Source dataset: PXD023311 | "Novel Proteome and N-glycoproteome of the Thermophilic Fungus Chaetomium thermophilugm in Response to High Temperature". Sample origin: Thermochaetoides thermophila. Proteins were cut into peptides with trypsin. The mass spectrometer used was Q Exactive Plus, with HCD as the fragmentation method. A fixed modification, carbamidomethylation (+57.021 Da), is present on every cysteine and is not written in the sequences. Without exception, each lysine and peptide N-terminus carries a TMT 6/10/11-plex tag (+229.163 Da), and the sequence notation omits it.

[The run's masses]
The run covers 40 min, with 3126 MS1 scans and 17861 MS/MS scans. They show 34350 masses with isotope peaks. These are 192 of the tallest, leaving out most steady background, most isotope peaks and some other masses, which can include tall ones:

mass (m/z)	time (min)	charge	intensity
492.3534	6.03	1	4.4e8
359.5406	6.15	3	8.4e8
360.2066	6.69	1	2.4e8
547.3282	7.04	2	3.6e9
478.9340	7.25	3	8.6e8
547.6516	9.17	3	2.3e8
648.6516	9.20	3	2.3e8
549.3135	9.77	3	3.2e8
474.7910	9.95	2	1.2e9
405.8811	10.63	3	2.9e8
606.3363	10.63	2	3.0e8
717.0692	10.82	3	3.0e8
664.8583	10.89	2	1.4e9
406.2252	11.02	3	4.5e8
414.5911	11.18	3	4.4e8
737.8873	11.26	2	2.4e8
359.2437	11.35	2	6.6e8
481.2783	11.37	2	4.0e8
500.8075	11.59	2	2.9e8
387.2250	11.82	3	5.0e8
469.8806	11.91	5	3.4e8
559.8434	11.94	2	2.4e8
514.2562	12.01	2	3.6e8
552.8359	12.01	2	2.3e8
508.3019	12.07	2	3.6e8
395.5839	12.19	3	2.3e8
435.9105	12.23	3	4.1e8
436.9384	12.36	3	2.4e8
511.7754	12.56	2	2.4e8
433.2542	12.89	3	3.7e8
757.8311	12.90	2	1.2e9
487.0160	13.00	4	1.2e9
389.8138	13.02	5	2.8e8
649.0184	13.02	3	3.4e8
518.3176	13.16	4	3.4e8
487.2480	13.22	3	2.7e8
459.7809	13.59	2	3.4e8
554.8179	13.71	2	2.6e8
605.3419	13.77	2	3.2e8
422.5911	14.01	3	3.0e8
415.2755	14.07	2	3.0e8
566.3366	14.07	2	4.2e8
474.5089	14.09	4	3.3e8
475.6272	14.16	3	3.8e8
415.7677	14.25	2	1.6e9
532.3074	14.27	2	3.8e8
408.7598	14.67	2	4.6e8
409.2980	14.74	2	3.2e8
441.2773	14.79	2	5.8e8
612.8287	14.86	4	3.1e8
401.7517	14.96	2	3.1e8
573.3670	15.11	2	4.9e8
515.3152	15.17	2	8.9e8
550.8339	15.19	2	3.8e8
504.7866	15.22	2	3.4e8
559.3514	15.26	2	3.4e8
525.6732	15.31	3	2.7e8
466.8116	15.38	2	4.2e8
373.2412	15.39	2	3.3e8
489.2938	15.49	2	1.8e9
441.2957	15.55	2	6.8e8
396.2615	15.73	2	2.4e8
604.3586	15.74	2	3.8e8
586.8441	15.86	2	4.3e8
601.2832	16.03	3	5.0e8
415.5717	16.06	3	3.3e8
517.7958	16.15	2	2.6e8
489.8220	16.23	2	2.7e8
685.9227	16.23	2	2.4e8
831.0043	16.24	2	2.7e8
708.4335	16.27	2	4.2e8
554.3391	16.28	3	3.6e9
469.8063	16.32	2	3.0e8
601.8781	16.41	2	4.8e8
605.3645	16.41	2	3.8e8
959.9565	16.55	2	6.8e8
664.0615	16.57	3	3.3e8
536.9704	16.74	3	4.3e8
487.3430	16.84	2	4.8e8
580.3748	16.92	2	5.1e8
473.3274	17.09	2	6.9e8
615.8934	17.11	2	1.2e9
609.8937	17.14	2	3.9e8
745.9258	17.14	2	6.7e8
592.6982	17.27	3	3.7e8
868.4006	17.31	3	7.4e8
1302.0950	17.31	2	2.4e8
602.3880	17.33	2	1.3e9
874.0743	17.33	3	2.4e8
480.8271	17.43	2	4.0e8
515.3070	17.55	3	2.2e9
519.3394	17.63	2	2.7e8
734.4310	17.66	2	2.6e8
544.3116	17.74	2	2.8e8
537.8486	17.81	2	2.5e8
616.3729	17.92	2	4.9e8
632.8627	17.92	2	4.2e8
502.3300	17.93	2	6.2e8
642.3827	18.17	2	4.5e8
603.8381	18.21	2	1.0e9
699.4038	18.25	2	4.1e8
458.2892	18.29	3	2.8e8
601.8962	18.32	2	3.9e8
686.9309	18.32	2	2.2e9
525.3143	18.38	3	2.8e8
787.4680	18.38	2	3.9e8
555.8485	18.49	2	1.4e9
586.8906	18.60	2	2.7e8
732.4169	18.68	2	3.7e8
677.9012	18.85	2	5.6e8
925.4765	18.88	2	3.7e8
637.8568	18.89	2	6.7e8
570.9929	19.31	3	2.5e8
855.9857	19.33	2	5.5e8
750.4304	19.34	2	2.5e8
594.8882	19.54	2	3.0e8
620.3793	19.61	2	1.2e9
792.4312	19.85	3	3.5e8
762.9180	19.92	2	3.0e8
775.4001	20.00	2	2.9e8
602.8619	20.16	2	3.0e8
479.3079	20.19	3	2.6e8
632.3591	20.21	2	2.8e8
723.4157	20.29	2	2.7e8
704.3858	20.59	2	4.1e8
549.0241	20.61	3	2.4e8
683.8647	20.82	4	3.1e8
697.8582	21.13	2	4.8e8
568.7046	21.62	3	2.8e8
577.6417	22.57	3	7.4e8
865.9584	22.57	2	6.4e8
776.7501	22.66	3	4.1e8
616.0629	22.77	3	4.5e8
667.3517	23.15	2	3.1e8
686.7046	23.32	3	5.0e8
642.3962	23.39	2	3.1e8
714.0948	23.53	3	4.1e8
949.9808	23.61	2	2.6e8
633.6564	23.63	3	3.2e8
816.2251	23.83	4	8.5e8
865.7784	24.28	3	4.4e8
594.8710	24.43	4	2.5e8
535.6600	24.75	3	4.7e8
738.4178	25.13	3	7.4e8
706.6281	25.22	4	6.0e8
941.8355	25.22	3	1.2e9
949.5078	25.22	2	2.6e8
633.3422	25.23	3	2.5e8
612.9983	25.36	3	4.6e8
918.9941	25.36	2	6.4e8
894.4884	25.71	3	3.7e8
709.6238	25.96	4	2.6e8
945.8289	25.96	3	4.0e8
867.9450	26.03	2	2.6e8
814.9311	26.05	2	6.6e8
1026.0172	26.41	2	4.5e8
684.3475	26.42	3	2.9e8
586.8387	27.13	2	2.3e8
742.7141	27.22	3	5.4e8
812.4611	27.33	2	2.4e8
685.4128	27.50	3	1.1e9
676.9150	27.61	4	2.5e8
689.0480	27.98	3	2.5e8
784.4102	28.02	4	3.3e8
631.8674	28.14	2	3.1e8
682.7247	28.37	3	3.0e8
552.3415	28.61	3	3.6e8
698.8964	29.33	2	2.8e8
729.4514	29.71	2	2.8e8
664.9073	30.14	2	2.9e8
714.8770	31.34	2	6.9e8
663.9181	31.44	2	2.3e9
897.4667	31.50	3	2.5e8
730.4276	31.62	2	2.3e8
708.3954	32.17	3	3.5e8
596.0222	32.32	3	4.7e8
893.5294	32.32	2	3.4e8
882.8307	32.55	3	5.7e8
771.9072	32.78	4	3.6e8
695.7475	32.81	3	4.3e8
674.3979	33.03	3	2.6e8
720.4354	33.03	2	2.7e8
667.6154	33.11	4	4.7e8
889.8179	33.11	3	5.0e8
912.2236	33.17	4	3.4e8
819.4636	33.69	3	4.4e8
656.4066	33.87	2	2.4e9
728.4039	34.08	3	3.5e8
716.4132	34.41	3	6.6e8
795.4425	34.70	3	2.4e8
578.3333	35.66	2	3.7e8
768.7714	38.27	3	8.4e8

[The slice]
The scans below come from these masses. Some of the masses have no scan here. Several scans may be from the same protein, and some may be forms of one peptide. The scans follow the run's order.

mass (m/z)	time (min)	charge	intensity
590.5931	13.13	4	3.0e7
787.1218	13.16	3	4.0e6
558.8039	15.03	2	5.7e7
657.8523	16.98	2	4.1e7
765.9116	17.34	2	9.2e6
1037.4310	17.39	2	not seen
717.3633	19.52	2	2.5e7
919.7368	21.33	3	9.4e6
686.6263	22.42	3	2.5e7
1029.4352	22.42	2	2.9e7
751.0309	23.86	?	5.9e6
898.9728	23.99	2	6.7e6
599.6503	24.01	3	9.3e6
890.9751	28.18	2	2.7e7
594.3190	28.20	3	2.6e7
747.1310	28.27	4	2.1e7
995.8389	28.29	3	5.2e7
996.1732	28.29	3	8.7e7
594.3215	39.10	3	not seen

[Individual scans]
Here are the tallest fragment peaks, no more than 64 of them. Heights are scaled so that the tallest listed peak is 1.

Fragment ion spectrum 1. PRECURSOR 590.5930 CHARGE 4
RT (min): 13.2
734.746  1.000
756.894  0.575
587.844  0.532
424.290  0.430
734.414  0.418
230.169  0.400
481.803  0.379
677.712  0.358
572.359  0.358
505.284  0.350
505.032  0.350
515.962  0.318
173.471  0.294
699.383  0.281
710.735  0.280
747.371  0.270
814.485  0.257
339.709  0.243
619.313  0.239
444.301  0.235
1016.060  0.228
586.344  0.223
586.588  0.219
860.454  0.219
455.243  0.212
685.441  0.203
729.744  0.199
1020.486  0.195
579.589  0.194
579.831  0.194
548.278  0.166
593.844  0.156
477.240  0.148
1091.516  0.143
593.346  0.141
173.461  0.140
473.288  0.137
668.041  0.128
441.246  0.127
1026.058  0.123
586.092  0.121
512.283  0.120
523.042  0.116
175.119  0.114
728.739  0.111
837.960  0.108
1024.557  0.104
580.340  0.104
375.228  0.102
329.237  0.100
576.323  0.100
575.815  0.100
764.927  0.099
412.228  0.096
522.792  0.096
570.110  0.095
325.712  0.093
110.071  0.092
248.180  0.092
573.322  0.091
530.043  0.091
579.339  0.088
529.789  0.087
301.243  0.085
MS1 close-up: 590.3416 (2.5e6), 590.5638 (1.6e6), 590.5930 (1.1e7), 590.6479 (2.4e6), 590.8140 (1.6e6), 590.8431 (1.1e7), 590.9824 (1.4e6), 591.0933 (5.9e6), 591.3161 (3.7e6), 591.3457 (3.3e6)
ID: VSGVIETNRPDDKNK [99%]
Source protein: 26S proteasome regulatory subunit-like protein (CTHT_0044010, G0S8Z7, Chaetomium thermophilum)
Fragment annotation: 424.290 [y3(2+)] | 481.803 [y4(2+)] | 587.844 [y6(2+)] | 515.962 [y9(3+)] | 837.960 [y10(2+)] | 1016.060 [y14(2+)] | 677.712 [y14(3+)] | 329.237 [b1] | 473.288 [b3] | 572.359 [b4] | 685.441 [b5] | 814.485 [b6] | 593.346 [b9(2+)] | 699.383 [b11(2+)] | 756.894 [b12(2+)] | 764.927 [y9-NH3(2+)] | 301.243 [a1] | 586.092 [p-H2O(4+)] | 230.169 [cleaved tag] | 586.344 [p-H2O(4+)+i] | 593.844 [b9(2+)+i]

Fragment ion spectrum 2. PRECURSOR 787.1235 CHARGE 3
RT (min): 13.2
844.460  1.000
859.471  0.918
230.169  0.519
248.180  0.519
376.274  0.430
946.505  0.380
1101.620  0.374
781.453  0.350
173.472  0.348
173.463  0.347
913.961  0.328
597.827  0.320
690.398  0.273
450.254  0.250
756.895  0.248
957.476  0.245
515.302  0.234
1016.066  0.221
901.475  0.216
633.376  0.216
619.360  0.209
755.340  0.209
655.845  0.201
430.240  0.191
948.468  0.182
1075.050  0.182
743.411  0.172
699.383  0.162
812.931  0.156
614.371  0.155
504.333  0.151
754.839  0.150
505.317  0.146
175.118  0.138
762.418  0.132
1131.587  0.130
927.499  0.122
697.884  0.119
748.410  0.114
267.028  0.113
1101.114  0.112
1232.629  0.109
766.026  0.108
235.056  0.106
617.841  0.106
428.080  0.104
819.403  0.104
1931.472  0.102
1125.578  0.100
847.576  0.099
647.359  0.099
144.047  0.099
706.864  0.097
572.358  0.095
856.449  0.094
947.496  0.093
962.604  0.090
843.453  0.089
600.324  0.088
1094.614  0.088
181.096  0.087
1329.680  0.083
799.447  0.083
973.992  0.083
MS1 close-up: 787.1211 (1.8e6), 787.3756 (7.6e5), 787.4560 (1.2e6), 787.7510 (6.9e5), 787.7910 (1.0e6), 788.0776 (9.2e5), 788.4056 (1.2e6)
Same neutral mass as scan 1, at another charge and at about the same time. Recurring here: that scan's b4, b11(2+), b12(2+) and y14(2+).
ID: VSGVIETNRPDDKNK [90%]
Source protein: 26S proteasome regulatory subunit-like protein (CTHT_0044010, G0S8Z7, Chaetomium thermophilum)
Fragment annotation: 376.274 [y1] | 847.576 [y3] | 962.604 [y4] | 1016.066 [y14(2+)] | 572.358 [b4] | 699.383 [b11(2+)] | 756.895 [b12(2+)] | 781.453 [p-NH3(3+)] | 230.169 [cleaved tag]

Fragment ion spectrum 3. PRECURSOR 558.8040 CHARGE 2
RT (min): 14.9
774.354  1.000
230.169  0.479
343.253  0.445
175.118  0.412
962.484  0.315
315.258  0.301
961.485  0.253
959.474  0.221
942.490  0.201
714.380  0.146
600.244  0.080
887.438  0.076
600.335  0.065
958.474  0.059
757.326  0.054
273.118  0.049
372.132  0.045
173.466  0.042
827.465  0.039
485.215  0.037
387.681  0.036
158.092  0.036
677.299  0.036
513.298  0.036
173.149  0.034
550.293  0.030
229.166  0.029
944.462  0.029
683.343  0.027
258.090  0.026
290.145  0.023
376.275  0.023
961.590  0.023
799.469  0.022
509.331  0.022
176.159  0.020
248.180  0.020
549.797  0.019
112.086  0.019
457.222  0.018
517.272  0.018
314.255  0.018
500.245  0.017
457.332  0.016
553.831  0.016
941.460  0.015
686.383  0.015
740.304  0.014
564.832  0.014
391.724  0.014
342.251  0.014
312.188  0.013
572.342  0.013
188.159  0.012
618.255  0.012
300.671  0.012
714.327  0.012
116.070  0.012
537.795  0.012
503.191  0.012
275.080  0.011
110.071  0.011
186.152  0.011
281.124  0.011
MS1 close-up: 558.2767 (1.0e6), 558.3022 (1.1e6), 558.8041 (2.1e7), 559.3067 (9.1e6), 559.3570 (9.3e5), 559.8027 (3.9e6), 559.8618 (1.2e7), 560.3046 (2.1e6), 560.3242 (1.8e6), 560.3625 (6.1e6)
ID: IPCNIDR [99%]
Source protein: 26S proteasome regulatory subunit-like protein (CTHT_0044010, G0S8Z7, Chaetomium thermophilum)
Fragment annotation: 175.118 [y1] | 290.145 [y2] | 517.272 [y4] | 677.299 [y5] | 774.354 [y6] | 387.681 [y6(2+)] | 343.253 [b1] | 600.335 [b3] | 714.380 [b4] | 827.465 [b5] | 942.490 [b6] | 158.092 [y1-NH3] | 273.118 [y2-NH3] | 500.245 [y4-NH3] | 757.326 [y6-NH3] | 315.258 [a1] | 572.342 [a3] | 686.383 [a4] | 799.469 [a5] | 549.797 [p-H2O(2+)] | 550.293 [p-NH3(2+)] | 258.090 [PC internal] | 275.080 [CN internal] | 372.132 [PCN internal] | 485.215 [PCNI internal] | 503.191 [CNID internal] | 600.244 [PCNID internal] | 112.086 [imm(R-NH3)] | 230.169 [cleaved tag]

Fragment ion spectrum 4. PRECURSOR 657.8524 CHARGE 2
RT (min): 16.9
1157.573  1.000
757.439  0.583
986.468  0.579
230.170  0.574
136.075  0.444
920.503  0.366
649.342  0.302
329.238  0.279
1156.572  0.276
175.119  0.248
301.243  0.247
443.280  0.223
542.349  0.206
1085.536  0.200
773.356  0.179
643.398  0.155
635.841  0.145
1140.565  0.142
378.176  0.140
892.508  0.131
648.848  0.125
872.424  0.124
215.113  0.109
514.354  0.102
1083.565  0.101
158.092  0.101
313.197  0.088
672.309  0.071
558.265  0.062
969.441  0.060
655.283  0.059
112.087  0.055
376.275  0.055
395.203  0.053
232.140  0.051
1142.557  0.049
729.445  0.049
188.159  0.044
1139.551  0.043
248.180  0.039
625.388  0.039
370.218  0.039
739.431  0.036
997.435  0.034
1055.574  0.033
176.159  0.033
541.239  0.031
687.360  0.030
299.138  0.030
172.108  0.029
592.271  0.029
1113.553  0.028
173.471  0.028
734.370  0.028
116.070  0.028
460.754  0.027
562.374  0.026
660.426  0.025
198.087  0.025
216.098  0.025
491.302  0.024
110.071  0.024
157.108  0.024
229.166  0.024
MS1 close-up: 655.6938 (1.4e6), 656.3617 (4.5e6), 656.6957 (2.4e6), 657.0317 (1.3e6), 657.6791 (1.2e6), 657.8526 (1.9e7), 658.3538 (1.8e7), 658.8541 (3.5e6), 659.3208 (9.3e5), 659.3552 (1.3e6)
ID: VNVTNYYGR [99%]
Source protein: Glucanase (CTHT_0045780, G0S9G3, Chaetomium thermophilum)
Fragment annotation: 175.119 [y1] | 232.140 [y2] | 395.203 [y3] | 558.265 [y4] | 672.309 [y5] | 773.356 [y6] | 872.424 [y7] | 986.468 [y8] | 329.238 [b1] | 443.280 [b2] | 542.349 [b3] | 643.398 [b4] | 757.439 [b5] | 920.503 [b6] | 1083.565 [b7] | 157.108 [y1-H2O] | 158.092 [y1-NH3] | 215.113 [y2-NH3] | 378.176 [y3-NH3] | 541.239 [y4-NH3] | 655.283 [y5-NH3] | 969.441 [y8-NH3] | 625.388 [b4-H2O] | 739.431 [b5-H2O] | 301.243 [a1] | 514.354 [a3] | 729.445 [a5] | 892.508 [a6] | 1055.574 [a7] | 648.848 [p-H2O(2+)] | 649.342 [p-NH3(2+)] | 198.087 [TN-H2O internal] | 216.098 [TN internal] | 112.087 [imm(R-NH3)] | 136.075 [imm(Y)] | 230.170 [cleaved tag]

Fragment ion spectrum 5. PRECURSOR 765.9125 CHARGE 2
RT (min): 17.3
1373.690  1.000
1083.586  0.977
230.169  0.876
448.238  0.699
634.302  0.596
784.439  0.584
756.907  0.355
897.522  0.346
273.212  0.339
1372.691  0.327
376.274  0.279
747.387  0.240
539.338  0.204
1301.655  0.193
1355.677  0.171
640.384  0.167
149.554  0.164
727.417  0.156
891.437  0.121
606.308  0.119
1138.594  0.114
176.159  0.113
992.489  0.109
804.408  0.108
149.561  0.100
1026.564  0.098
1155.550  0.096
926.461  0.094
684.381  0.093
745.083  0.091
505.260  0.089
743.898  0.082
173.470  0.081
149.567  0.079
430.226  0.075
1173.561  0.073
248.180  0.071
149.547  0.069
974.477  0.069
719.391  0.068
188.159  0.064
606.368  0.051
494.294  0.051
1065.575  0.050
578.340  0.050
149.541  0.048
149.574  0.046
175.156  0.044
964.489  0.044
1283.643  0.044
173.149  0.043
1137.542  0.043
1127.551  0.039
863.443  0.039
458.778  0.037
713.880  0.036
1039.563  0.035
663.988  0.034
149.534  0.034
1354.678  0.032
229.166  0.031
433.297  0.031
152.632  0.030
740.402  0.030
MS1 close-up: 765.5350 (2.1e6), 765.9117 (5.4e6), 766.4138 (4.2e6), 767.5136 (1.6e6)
ID: W[+31.9898]GEIGSTYK [90%]
Source protein: Glucanase (CTHT_0045780, G0S9G3, Chaetomium thermophilum)
Fragment annotation: 376.274 [y1] | 539.338 [y2] | 640.384 [y3] | 727.417 [y4] | 784.439 [y5] | 897.522 [y6] | 1026.564 [y7] | 1083.586 [y8] | 448.238 [b1] | 505.260 [b2] | 634.302 [b3] | 747.387 [b4] | 804.408 [b5] | 891.437 [b6] | 992.489 [b7] | 1155.550 [b8] | 1065.575 [y8-H2O] | 974.477 [b7-H2O] | 1137.542 [b8-H2O] | 606.308 [a3] | 719.391 [a4] | 863.443 [a6] | 964.489 [a7] | 1127.551 [a8] | 756.907 [p-H2O(2+)] | 230.169 [cleaved tag]

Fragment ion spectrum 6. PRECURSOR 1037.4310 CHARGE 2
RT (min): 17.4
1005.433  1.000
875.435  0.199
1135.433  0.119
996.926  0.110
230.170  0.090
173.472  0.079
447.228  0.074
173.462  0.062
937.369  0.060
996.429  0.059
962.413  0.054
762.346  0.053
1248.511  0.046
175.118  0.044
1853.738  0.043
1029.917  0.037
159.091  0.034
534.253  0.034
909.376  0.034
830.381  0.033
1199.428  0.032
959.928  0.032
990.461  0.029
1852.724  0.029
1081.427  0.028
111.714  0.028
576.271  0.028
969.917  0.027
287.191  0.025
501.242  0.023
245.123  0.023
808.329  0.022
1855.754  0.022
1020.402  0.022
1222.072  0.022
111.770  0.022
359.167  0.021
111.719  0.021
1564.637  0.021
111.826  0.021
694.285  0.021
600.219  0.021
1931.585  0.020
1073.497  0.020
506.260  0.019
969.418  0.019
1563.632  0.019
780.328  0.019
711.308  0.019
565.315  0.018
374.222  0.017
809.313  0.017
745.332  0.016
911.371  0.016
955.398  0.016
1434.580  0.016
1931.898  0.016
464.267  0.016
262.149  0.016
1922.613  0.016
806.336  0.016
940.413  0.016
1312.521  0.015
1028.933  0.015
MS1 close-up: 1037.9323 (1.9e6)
ID: GSCCNEM[+15.9949]DIWEANSR [99%]
Source protein: Glucanase (CTHT_0045780, G0S9G3, Chaetomium thermophilum)
Fragment annotation: 175.118 [y1] | 262.149 [y2] | 447.228 [y4] | 576.271 [y5] | 762.346 [y6] | 875.435 [y7] | 990.461 [y8] | 287.191 [b1] | 374.222 [b2] | 534.253 [b3] | 694.285 [b4] | 808.329 [b5] | 937.369 [b6] | 1199.428 [b8] | 1312.521 [b9] | 245.123 [y2-NH3] | 359.167 [y3-NH3] | 745.332 [y6-NH3] | 1073.497 [y9-CH4SO] | 1020.402 [b7-CH4SO] | 1135.433 [b8-CH4SO] | 1248.511 [b9-CH4SO] | 1563.632 [b11-CH4SO] | 506.260 [a3] | 780.328 [a5] | 909.376 [a6] | 1005.433 [p-CH4SO(2+)] | 159.091 [imm(W)] | 230.170 [cleaved tag] | 1564.637 [b11-CH4SO+i]

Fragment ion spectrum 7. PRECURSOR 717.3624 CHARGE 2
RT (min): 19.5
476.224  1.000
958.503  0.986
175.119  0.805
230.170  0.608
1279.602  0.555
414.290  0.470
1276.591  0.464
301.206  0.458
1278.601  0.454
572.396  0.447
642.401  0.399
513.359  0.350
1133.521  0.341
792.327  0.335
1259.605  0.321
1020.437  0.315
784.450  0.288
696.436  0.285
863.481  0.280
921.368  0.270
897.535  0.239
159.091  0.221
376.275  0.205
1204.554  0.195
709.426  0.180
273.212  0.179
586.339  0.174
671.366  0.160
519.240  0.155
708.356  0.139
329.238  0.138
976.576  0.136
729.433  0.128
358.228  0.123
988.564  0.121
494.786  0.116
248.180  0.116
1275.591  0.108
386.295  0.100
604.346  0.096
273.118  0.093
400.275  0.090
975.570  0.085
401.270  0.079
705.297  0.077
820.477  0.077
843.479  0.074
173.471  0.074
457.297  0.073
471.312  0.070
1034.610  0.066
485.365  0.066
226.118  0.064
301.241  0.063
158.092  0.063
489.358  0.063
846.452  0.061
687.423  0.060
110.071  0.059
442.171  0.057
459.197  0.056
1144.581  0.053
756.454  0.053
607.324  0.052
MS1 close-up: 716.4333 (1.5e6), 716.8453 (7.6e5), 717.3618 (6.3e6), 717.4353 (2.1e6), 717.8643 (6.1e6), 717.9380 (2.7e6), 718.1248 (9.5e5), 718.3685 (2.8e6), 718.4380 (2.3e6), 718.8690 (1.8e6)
ID: ALVESGGDWDR [99%]
Source protein: 26S proteasome regulatory subunit-like protein (CTHT_0044010, G0S8Z7, Chaetomium thermophilum)
Fragment annotation: 175.119 [y1] | 476.224 [y3] | 705.297 [y6] | 792.327 [y7] | 921.368 [y8] | 1020.437 [y9] | 1133.521 [y10] | 301.206 [b1] | 414.290 [b2] | 513.359 [b3] | 642.401 [b4] | 729.433 [b5] | 843.479 [b7] | 958.503 [b8] | 1144.581 [b9] | 1259.605 [b10] | 158.092 [y1-NH3] | 273.118 [y2-NH3] | 459.197 [y3-NH3] | 273.212 [a1] | 386.295 [a2] | 485.365 [a3] | 708.356 [p-H2O(2+)] | 159.091 [imm(W)] | 230.170 [cleaved tag]

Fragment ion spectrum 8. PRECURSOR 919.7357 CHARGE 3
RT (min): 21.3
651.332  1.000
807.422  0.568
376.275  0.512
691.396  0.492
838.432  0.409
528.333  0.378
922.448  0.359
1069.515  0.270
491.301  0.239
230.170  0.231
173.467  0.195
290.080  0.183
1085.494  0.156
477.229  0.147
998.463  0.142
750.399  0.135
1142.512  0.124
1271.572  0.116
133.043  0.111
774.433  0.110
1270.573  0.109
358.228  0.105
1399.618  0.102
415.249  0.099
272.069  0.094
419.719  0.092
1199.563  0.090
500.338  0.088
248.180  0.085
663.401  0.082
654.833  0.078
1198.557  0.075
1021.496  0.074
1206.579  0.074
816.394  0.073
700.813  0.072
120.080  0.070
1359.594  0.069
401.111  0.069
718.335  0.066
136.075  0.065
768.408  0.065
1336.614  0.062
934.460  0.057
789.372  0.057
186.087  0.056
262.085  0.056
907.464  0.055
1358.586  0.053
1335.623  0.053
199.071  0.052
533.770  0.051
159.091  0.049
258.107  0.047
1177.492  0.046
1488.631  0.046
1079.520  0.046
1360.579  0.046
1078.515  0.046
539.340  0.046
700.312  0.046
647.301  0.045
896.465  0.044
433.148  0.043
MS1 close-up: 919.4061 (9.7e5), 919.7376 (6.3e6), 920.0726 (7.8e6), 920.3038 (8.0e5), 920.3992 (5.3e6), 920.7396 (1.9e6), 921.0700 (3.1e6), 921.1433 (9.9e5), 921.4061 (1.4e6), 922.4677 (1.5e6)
ID: QGLYM[+15.9949]CSGQECEFDGVCDK [99%]
Source protein: Glucanase (CTHT_0045780, G0S9G3, Chaetomium thermophilum)
Fragment annotation: 376.275 [y1] | 491.301 [y2] | 651.332 [y3] | 750.399 [y4] | 807.422 [y5] | 922.448 [y6] | 1069.515 [y7] | 1198.557 [y8] | 1358.586 [y9] | 358.228 [b1] | 415.249 [b2] | 528.333 [b3] | 691.396 [b4] | 838.432 [b5] | 998.463 [b6] | 1085.494 [b7] | 1142.512 [b8] | 1270.573 [b9] | 1399.618 [b10] | 774.433 [b5-CH4SO] | 934.460 [b6-CH4SO] | 1021.496 [b7-CH4SO] | 1078.515 [b8-CH4SO] | 1206.579 [b9-CH4SO] | 1335.623 [b10-CH4SO] | 500.338 [a3] | 663.401 [a4] | 186.087 [GQ internal] | 258.107 [QE internal] | 262.085 [EC-CO internal] | 272.069 [EC-H2O internal] | 290.080 [EC internal] | 433.148 [CSGQ internal] | 120.080 [imm(F)] | 133.043 [imm(C(cam))] | 136.075 [imm(Y)] | 230.170 [cleaved tag] | 1079.520 [b8-CH4SO+i] | 1199.563 [y8+i] | 1271.572 [b9+i] | 1359.594 [y9+i]

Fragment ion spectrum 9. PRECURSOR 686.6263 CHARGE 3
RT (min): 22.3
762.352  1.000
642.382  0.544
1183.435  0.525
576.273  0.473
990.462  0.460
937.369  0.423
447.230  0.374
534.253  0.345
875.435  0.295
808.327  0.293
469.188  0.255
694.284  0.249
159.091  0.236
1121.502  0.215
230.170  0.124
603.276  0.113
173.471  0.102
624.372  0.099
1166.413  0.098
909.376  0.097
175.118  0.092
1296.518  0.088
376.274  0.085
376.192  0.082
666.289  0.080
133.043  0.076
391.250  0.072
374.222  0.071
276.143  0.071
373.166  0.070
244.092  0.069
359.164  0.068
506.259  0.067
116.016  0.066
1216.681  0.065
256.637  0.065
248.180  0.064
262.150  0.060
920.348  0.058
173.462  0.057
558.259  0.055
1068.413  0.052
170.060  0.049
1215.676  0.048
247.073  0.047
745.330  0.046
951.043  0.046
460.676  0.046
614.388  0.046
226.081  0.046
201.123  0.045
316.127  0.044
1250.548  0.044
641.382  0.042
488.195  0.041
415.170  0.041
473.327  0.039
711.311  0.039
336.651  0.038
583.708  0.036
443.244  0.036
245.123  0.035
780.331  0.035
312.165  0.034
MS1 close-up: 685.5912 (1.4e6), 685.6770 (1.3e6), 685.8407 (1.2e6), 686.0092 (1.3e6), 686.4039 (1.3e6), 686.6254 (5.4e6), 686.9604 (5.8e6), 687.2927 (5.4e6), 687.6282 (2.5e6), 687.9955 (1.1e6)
Relative to scan 6, the neutral mass is about 15.99 Da lighter. Shared peaks include scan 6's b6, y1, y2, y4, y5, y6, y7 and y8. Shifted by that mass: scan 6's b8 to 1183.435, b9 to 1296.518.
ID: GSCCNEMDIWEANSR [99%]
Source protein: Glucanase (CTHT_0045780, G0S9G3, Chaetomium thermophilum)
Fragment annotation: 175.118 [y1] | 262.150 [y2] | 376.192 [y3] | 447.230 [y4] | 576.273 [y5] | 762.352 [y6] | 875.435 [y7] | 990.462 [y8] | 1121.502 [y9] | 1250.548 [y10] | 374.222 [b2] | 534.253 [b3] | 694.284 [b4] | 808.327 [b5] | 937.369 [b6] | 1068.413 [b7] | 1183.435 [b8] | 1296.518 [b9] | 245.123 [y2-NH3] | 359.164 [y3-NH3] | 558.259 [y5-H2O] | 745.330 [y6-NH3] | 373.166 [y6-NH3(2+)] | 920.348 [b6-NH3] | 1166.413 [b8-NH3] | 506.259 [a3] | 666.289 [a4] | 780.331 [a5] | 909.376 [a6] | 226.081 [NE-H2O internal] | 244.092 [NE internal] | 247.073 [MD internal] | 316.127 [WE internal] | 133.043 [imm(C(cam))] | 159.091 [imm(W)] | 230.170 [cleaved tag]

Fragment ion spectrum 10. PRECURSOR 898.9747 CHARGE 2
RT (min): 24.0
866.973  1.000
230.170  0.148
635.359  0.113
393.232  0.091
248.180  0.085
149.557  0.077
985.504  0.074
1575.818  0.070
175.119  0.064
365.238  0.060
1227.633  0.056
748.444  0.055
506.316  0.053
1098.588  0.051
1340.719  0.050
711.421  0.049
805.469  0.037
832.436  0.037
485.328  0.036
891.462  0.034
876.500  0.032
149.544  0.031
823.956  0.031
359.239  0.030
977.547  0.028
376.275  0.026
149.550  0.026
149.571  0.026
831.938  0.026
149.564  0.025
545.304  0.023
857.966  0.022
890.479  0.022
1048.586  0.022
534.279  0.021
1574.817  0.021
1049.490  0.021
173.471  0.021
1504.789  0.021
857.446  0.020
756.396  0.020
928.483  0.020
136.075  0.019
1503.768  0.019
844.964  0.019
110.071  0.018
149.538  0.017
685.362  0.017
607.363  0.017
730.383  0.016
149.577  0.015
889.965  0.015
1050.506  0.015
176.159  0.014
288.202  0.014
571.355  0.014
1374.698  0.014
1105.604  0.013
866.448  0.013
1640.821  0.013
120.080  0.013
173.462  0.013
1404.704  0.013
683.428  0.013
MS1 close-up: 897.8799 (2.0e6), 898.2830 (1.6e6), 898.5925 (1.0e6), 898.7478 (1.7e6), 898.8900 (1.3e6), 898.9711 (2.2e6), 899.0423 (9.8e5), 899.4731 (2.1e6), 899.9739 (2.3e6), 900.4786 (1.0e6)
ID: YLELGATAGM[+15.9949]GEALR [99%]
Source protein: Glucanase (CTHT_0045780, G0S9G3, Chaetomium thermophilum)
Fragment annotation: 175.119 [y1] | 288.202 [y2] | 359.239 [y3] | 545.304 [y5] | 1404.704 [y14] | 393.232 [b1] | 506.316 [b2] | 635.359 [b3] | 748.444 [b4] | 805.469 [b5] | 876.500 [b6] | 977.547 [b7] | 1048.586 [b8] | 1105.604 [b9] | 685.362 [y7-CH4SO] | 756.396 [y8-CH4SO] | 857.446 [y9-CH4SO] | 928.483 [y10-CH4SO] | 985.504 [y11-CH4SO] | 1098.588 [y12-CH4SO] | 1227.633 [y13-CH4SO] | 1340.719 [y14-CH4SO] | 1374.698 [b12-CH4SO] | 365.238 [a1] | 607.363 [a3] | 866.973 [p-CH4SO(2+)] | 889.965 [p-H2O(2+)] | 136.075 [imm(Y)] | 230.170 [cleaved tag]

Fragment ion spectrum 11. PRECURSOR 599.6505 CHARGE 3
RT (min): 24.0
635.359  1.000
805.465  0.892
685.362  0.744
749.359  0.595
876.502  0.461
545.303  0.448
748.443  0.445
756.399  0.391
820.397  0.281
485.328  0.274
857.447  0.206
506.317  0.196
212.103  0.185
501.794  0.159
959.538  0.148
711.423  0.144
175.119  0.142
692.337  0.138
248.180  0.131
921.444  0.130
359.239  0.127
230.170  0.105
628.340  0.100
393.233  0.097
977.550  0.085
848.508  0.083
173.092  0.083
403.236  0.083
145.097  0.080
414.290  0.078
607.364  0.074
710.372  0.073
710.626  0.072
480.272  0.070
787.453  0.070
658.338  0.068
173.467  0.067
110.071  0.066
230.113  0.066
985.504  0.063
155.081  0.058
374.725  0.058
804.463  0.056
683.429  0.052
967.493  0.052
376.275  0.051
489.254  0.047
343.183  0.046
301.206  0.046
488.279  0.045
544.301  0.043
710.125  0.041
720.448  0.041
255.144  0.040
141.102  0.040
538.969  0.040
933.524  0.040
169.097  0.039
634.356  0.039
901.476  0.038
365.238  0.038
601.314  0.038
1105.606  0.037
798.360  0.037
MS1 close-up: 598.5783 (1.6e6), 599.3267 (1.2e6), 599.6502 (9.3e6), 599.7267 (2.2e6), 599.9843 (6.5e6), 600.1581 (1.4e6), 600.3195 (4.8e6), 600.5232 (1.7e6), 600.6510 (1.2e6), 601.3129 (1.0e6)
Same neutral mass as scan 10, at another charge and at about the same time. The peaks in common include scan 10's b4, b5, b6, b7, b9, y1, y3 and y5.
ID: YLELGATAGM[+15.9949]GEALR [99%]
Source protein: Glucanase (CTHT_0045780, G0S9G3, Chaetomium thermophilum)
Fragment annotation: 175.119 [y1] | 359.239 [y3] | 488.279 [y4] | 545.303 [y5] | 692.337 [y6] | 749.359 [y7] | 820.397 [y8] | 921.444 [y9] | 393.233 [b1] | 506.317 [b2] | 635.359 [b3] | 748.443 [b4] | 805.465 [b5] | 876.502 [b6] | 977.550 [b7] | 1105.606 [b9] | 628.340 [y6-CH4SO] | 685.362 [y7-CH4SO] | 756.399 [y8-CH4SO] | 857.447 [y9-CH4SO] | 985.504 [y11-CH4SO] | 787.453 [b5-H2O] | 959.538 [b7-H2O] | 365.238 [a1] | 607.364 [a3] | 720.448 [a4] | 848.508 [a6] | 145.097 [AT-CO internal] | 155.081 [AT-H2O internal] | 173.092 [AT internal] | 212.103 [GAT-H2O internal] | 230.113 [GAT internal] | 230.170 [cleaved tag]

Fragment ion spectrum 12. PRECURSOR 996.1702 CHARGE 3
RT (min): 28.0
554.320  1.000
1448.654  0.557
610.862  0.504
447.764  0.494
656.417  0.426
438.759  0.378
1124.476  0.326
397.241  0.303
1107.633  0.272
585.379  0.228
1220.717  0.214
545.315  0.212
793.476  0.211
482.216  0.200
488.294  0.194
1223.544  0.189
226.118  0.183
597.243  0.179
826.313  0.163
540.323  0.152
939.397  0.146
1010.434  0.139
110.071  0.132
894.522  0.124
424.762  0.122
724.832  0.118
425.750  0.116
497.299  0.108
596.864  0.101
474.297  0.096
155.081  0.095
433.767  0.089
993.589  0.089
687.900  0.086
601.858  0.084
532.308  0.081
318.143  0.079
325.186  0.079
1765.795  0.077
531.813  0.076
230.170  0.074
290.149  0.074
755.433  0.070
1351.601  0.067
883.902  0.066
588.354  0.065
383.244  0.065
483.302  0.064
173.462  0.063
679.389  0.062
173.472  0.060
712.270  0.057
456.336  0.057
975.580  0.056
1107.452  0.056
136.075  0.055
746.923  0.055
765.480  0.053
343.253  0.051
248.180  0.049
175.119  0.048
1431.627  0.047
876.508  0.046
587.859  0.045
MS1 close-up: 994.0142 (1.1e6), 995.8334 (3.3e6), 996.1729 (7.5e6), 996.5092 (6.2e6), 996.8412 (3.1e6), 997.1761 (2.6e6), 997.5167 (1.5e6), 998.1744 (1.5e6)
ID: LIEAHTVNLPGYPQVNALNDDFCR as its M+1 isotope [99%]
Source protein: Glucanase (CTHT_0045780, G0S9G3, Chaetomium thermophilum)
Fragment annotation: 175.119 [y1] | 482.216 [y3] | 597.243 [y4] | 712.270 [y5] | 826.313 [y6] | 939.397 [y7] | 1010.434 [y8] | 1124.476 [y9] | 1223.544 [y10] | 1351.601 [y11] | 1448.654 [y12] | 724.832 [y12(2+)] | 1765.795 [y15] | 343.253 [b1] | 456.336 [b2] | 585.379 [b3] | 656.417 [b4] | 793.476 [b5] | 397.241 [b5(2+)] | 894.522 [b6] | 447.764 [b6(2+)] | 993.589 [b7] | 497.299 [b7(2+)] | 1107.633 [b8] | 554.320 [b8(2+)] | 1220.717 [b9] | 610.862 [b9(2+)] | 687.900 [b11(2+)] | 1107.452 [y9-NH3] | 1431.627 [y12-NH3] | 876.508 [b6-H2O] | 438.759 [b6-H2O(2+)] | 975.580 [b7-H2O] | 488.294 [b7-H2O(2+)] | 545.315 [b8-H2O(2+)] | 601.858 [b9-H2O(2+)] | 679.389 [b11-NH3(2+)] | 765.480 [a5] | 155.081 [PG internal] | 226.118 [PQ internal] | 318.143 [PGY internal] | 325.186 [NLP internal] | 110.071 [imm(H)] | 136.075 [imm(Y)] | 230.170 [cleaved tag]

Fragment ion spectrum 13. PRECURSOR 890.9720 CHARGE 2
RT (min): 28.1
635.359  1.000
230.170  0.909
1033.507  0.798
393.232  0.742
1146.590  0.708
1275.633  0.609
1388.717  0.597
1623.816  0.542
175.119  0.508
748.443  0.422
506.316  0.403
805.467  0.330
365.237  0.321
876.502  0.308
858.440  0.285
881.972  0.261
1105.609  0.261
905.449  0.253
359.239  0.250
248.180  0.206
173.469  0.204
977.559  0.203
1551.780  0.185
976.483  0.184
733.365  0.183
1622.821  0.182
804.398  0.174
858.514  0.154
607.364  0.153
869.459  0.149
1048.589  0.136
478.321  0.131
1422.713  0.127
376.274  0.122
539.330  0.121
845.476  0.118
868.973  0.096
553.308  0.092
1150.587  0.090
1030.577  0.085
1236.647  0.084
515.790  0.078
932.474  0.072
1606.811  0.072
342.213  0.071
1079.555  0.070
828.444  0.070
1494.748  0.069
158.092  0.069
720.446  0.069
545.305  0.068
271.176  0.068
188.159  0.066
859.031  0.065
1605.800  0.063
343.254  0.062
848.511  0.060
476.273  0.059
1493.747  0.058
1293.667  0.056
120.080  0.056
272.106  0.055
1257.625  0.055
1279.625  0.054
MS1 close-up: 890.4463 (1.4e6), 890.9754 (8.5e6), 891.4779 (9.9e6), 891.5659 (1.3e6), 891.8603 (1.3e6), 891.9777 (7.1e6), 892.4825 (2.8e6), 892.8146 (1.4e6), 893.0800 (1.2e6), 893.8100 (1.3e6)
Compared with scan 11, the neutral mass is about 16.00 Da lighter. Recurring here: that scan's b3, b4, b5, b6, b9, y1, y3 and y5. Shifted by that mass: scan 11's y7 to 733.365, y8 to 804.398, y9 to 905.449.
ID: YLELGATAGMGEALR [99%]
Source protein: Glucanase (CTHT_0045780, G0S9G3, Chaetomium thermophilum)
Fragment annotation: 175.119 [y1] | 359.239 [y3] | 545.305 [y5] | 733.365 [y7] | 804.398 [y8] | 905.449 [y9] | 976.483 [y10] | 1033.507 [y11] | 1146.590 [y12] | 1275.633 [y13] | 1388.717 [y14] | 393.232 [b1] | 506.316 [b2] | 635.359 [b3] | 748.443 [b4] | 805.467 [b5] | 876.502 [b6] | 1048.589 [b8] | 1105.609 [b9] | 1236.647 [b10] | 1293.667 [b11] | 1422.713 [b12] | 1493.747 [b13] | 158.092 [y1-NH3] | 271.176 [y2-NH3] | 342.213 [y3-NH3] | 1257.625 [y13-H2O] | 1030.577 [b8-H2O] | 365.237 [a1] | 478.321 [a2] | 607.364 [a3] | 720.446 [a4] | 848.511 [a6] | 881.972 [p-H2O(2+)] | 230.170 [cleaved tag] | 1494.748 [b13+i]

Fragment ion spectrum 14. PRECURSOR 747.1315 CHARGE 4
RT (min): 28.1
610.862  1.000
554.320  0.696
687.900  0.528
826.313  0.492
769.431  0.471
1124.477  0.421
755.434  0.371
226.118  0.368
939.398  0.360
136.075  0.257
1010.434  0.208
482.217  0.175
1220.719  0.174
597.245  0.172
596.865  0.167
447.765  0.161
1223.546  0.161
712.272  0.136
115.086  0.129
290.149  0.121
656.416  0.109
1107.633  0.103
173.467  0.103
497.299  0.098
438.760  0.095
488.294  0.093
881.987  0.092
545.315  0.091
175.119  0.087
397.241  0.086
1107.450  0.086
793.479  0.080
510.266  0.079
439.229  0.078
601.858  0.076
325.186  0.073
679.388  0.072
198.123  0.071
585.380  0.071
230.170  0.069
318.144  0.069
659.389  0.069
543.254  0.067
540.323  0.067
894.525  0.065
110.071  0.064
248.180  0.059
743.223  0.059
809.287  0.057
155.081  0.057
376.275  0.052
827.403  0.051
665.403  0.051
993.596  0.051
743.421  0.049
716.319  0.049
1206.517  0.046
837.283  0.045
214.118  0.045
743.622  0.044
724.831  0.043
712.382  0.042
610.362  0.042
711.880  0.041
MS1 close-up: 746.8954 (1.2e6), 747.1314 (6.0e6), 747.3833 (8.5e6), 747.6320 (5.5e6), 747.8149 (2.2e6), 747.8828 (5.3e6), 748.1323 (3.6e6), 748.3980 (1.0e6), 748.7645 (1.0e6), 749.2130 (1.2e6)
ID: LIEAHTVNLPGYPQVNALNDDFCR [99%]
Source protein: Glucanase (CTHT_0045780, G0S9G3, Chaetomium thermophilum)
Fragment annotation: 175.119 [y1] | 482.217 [y3] | 597.245 [y4] | 712.272 [y5] | 826.313 [y6] | 939.398 [y7] | 1010.434 [y8] | 1124.477 [y9] | 1223.546 [y10] | 724.831 [y12(2+)] | 585.380 [b3] | 656.416 [b4] | 793.479 [b5] | 397.241 [b5(2+)] | 894.525 [b6] | 447.765 [b6(2+)] | 993.596 [b7] | 497.299 [b7(2+)] | 1107.633 [b8] | 554.320 [b8(2+)] | 1220.719 [b9] | 610.862 [b9(2+)] | 659.389 [b10(2+)] | 687.900 [b11(2+)] | 769.431 [b12(2+)] | 881.987 [b14(2+)] | 809.287 [y6-NH3] | 1107.450 [y9-NH3] | 1206.517 [y10-NH3] | 716.319 [y12-NH3(2+)] | 438.760 [b6-H2O(2+)] | 488.294 [b7-H2O(2+)] | 545.315 [b8-H2O(2+)] | 601.858 [b9-H2O(2+)] | 679.388 [b11-NH3(2+)] | 155.081 [PG internal] | 198.123 [PQ-CO internal] | 214.118 [VN internal] | 226.118 [PQ internal] | 318.144 [PGY internal] | 325.186 [NLP internal] | 439.229 [PQVN internal] | 510.266 [PQVNA internal] | 543.254 [PGYPQ internal] | 110.071 [imm(H)] | 136.075 [imm(Y)] | 230.170 [cleaved tag]

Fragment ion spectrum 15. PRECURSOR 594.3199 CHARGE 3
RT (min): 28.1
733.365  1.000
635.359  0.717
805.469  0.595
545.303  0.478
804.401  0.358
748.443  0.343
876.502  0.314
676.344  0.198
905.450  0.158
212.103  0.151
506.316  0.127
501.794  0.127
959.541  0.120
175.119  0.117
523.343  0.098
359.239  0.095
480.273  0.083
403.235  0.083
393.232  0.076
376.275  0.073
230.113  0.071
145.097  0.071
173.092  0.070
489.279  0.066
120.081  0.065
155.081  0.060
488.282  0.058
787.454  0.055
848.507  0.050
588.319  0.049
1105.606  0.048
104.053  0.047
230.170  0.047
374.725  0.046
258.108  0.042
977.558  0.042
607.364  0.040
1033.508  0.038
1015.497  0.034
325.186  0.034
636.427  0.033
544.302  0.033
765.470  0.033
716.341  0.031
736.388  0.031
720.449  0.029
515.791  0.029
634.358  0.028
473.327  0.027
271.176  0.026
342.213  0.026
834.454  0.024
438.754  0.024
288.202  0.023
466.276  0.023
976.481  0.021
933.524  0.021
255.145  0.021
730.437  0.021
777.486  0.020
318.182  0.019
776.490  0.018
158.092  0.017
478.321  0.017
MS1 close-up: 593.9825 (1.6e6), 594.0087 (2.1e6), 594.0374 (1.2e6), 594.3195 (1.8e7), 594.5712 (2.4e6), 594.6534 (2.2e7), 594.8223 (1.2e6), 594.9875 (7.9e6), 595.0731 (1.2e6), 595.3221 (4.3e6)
The same neutral mass as scan 13, in a different charge state and at about the same time. Recurring here: that scan's y1, y3, y5, y7, y8, y9, y10 and y11.
ID: YLELGATAGMGEALR [99%]
Source protein: Glucanase (CTHT_0045780, G0S9G3, Chaetomium thermophilum)
Fragment annotation: 175.119 [y1] | 288.202 [y2] | 359.239 [y3] | 488.282 [y4] | 545.303 [y5] | 676.344 [y6] | 733.365 [y7] | 804.401 [y8] | 905.450 [y9] | 976.481 [y10] | 1033.508 [y11] | 393.232 [b1] | 506.316 [b2] | 635.359 [b3] | 748.443 [b4] | 805.469 [b5] | 876.502 [b6] | 1105.606 [b9] | 158.092 [y1-NH3] | 271.176 [y2-NH3] | 342.213 [y3-NH3] | 716.341 [y7-NH3] | 1015.497 [y11-H2O] | 730.437 [b4-H2O] | 787.454 [b5-H2O] | 959.541 [b7-H2O] | 478.321 [a2] | 607.364 [a3] | 720.449 [a4] | 848.507 [a6] | 588.319 [p-H2O(3+)] | 145.097 [AT-CO internal] | 155.081 [AT-H2O internal] | 173.092 [AT internal] | 212.103 [GAT-H2O internal] | 230.113 [GAT internal] | 258.108 [GEA internal] | 104.053 [imm(M)] | 230.170 [cleaved tag]

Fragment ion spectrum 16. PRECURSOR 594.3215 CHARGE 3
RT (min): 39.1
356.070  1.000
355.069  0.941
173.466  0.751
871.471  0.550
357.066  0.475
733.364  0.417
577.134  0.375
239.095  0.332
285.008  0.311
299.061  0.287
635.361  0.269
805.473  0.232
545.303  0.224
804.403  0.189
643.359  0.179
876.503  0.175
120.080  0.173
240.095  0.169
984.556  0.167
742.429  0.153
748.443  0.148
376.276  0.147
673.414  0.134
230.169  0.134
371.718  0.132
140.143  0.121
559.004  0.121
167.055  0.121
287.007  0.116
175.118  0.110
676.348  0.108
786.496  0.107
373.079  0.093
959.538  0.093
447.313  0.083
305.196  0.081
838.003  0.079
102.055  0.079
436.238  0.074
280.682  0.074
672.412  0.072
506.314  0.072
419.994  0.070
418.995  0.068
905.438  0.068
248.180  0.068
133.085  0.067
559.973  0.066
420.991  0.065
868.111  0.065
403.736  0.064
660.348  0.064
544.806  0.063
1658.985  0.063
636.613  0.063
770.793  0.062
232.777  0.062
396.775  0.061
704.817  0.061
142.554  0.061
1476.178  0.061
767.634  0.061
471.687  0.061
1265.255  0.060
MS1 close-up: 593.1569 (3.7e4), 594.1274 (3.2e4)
Same precursor as scan 15, but 11 min later. Shared peaks include scan 15's b4, b5, b6, y1, y5, y6, y7 and y8.
ID: YLELGATAGMGEALR [99%]
Source protein: Glucanase (CTHT_0045780, G0S9G3, Chaetomium thermophilum)
Fragment annotation: 175.118 [y1] | 545.303 [y5] | 676.348 [y6] | 733.364 [y7] | 804.403 [y8] | 506.314 [b2] | 635.361 [b3] | 748.443 [b4] | 805.473 [b5] | 876.503 [b6] | 959.538 [b7-H2O] | 102.055 [imm(E)] | 230.169 [cleaved tag]

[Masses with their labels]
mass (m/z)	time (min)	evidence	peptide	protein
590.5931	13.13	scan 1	VSGVIETNRPDDKNK	26S proteasome regulatory subunit-like protein (G0S8Z7)
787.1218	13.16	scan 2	VSGVIETNRPDDKNK	26S proteasome regulatory subunit-like protein (G0S8Z7)
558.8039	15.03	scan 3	IPCNIDR	26S proteasome regulatory subunit-like protein (G0S8Z7)
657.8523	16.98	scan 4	VNVTNYYGR	Glucanase (G0S9G3)
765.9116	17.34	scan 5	W[+31.9898]GEIGSTYK	Glucanase (G0S9G3)
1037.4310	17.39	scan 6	GSCCNEM[+15.9949]DIWEANSR	Glucanase (G0S9G3)
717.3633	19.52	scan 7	ALVESGGDWDR	26S proteasome regulatory subunit-like protein (G0S8Z7)
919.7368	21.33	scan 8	QGLYM[+15.9949]CSGQECEFDGVCDK	Glucanase (G0S9G3)
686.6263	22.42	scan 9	GSCCNEMDIWEANSR	Glucanase (G0S9G3)
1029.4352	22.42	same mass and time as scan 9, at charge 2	GSCCNEMDIWEANSR	Glucanase (G0S9G3)
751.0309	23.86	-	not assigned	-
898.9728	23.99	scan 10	YLELGATAGM[+15.9949]GEALR	Glucanase (G0S9G3)
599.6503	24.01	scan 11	YLELGATAGM[+15.9949]GEALR	Glucanase (G0S9G3)
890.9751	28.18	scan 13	YLELGATAGMGEALR	Glucanase (G0S9G3)
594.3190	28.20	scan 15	YLELGATAGMGEALR	Glucanase (G0S9G3)
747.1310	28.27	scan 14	LIEAHTVNLPGYPQVNALNDDFCR	Glucanase (G0S9G3)
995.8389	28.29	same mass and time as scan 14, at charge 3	LIEAHTVNLPGYPQVNALNDDFCR	Glucanase (G0S9G3)
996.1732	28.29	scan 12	LIEAHTVNLPGYPQVNALNDDFCR as its M+1 isotope	Glucanase (G0S9G3)
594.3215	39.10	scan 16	YLELGATAGMGEALR	Glucanase (G0S9G3)

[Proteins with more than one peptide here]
- Scans 1, 2, 3 and 7: 3 peptides of 26S proteasome regulatory subunit-like protein (CTHT_0044010, G0S8Z7, Chaetomium thermophilum). These scans cover residues 205-215 and 443-464 of its 495 residues.
- Scans 4, 5, 6, 8, 9, 10, 11, 12, 13, 14, 15 and 16: 6 peptides of Glucanase (CTHT_0045780, G0S9G3, Chaetomium thermophilum). These scans cover residues 206-220, 232-250, 260-268, 307-330, 338-352 and 406-414 of its 425 residues.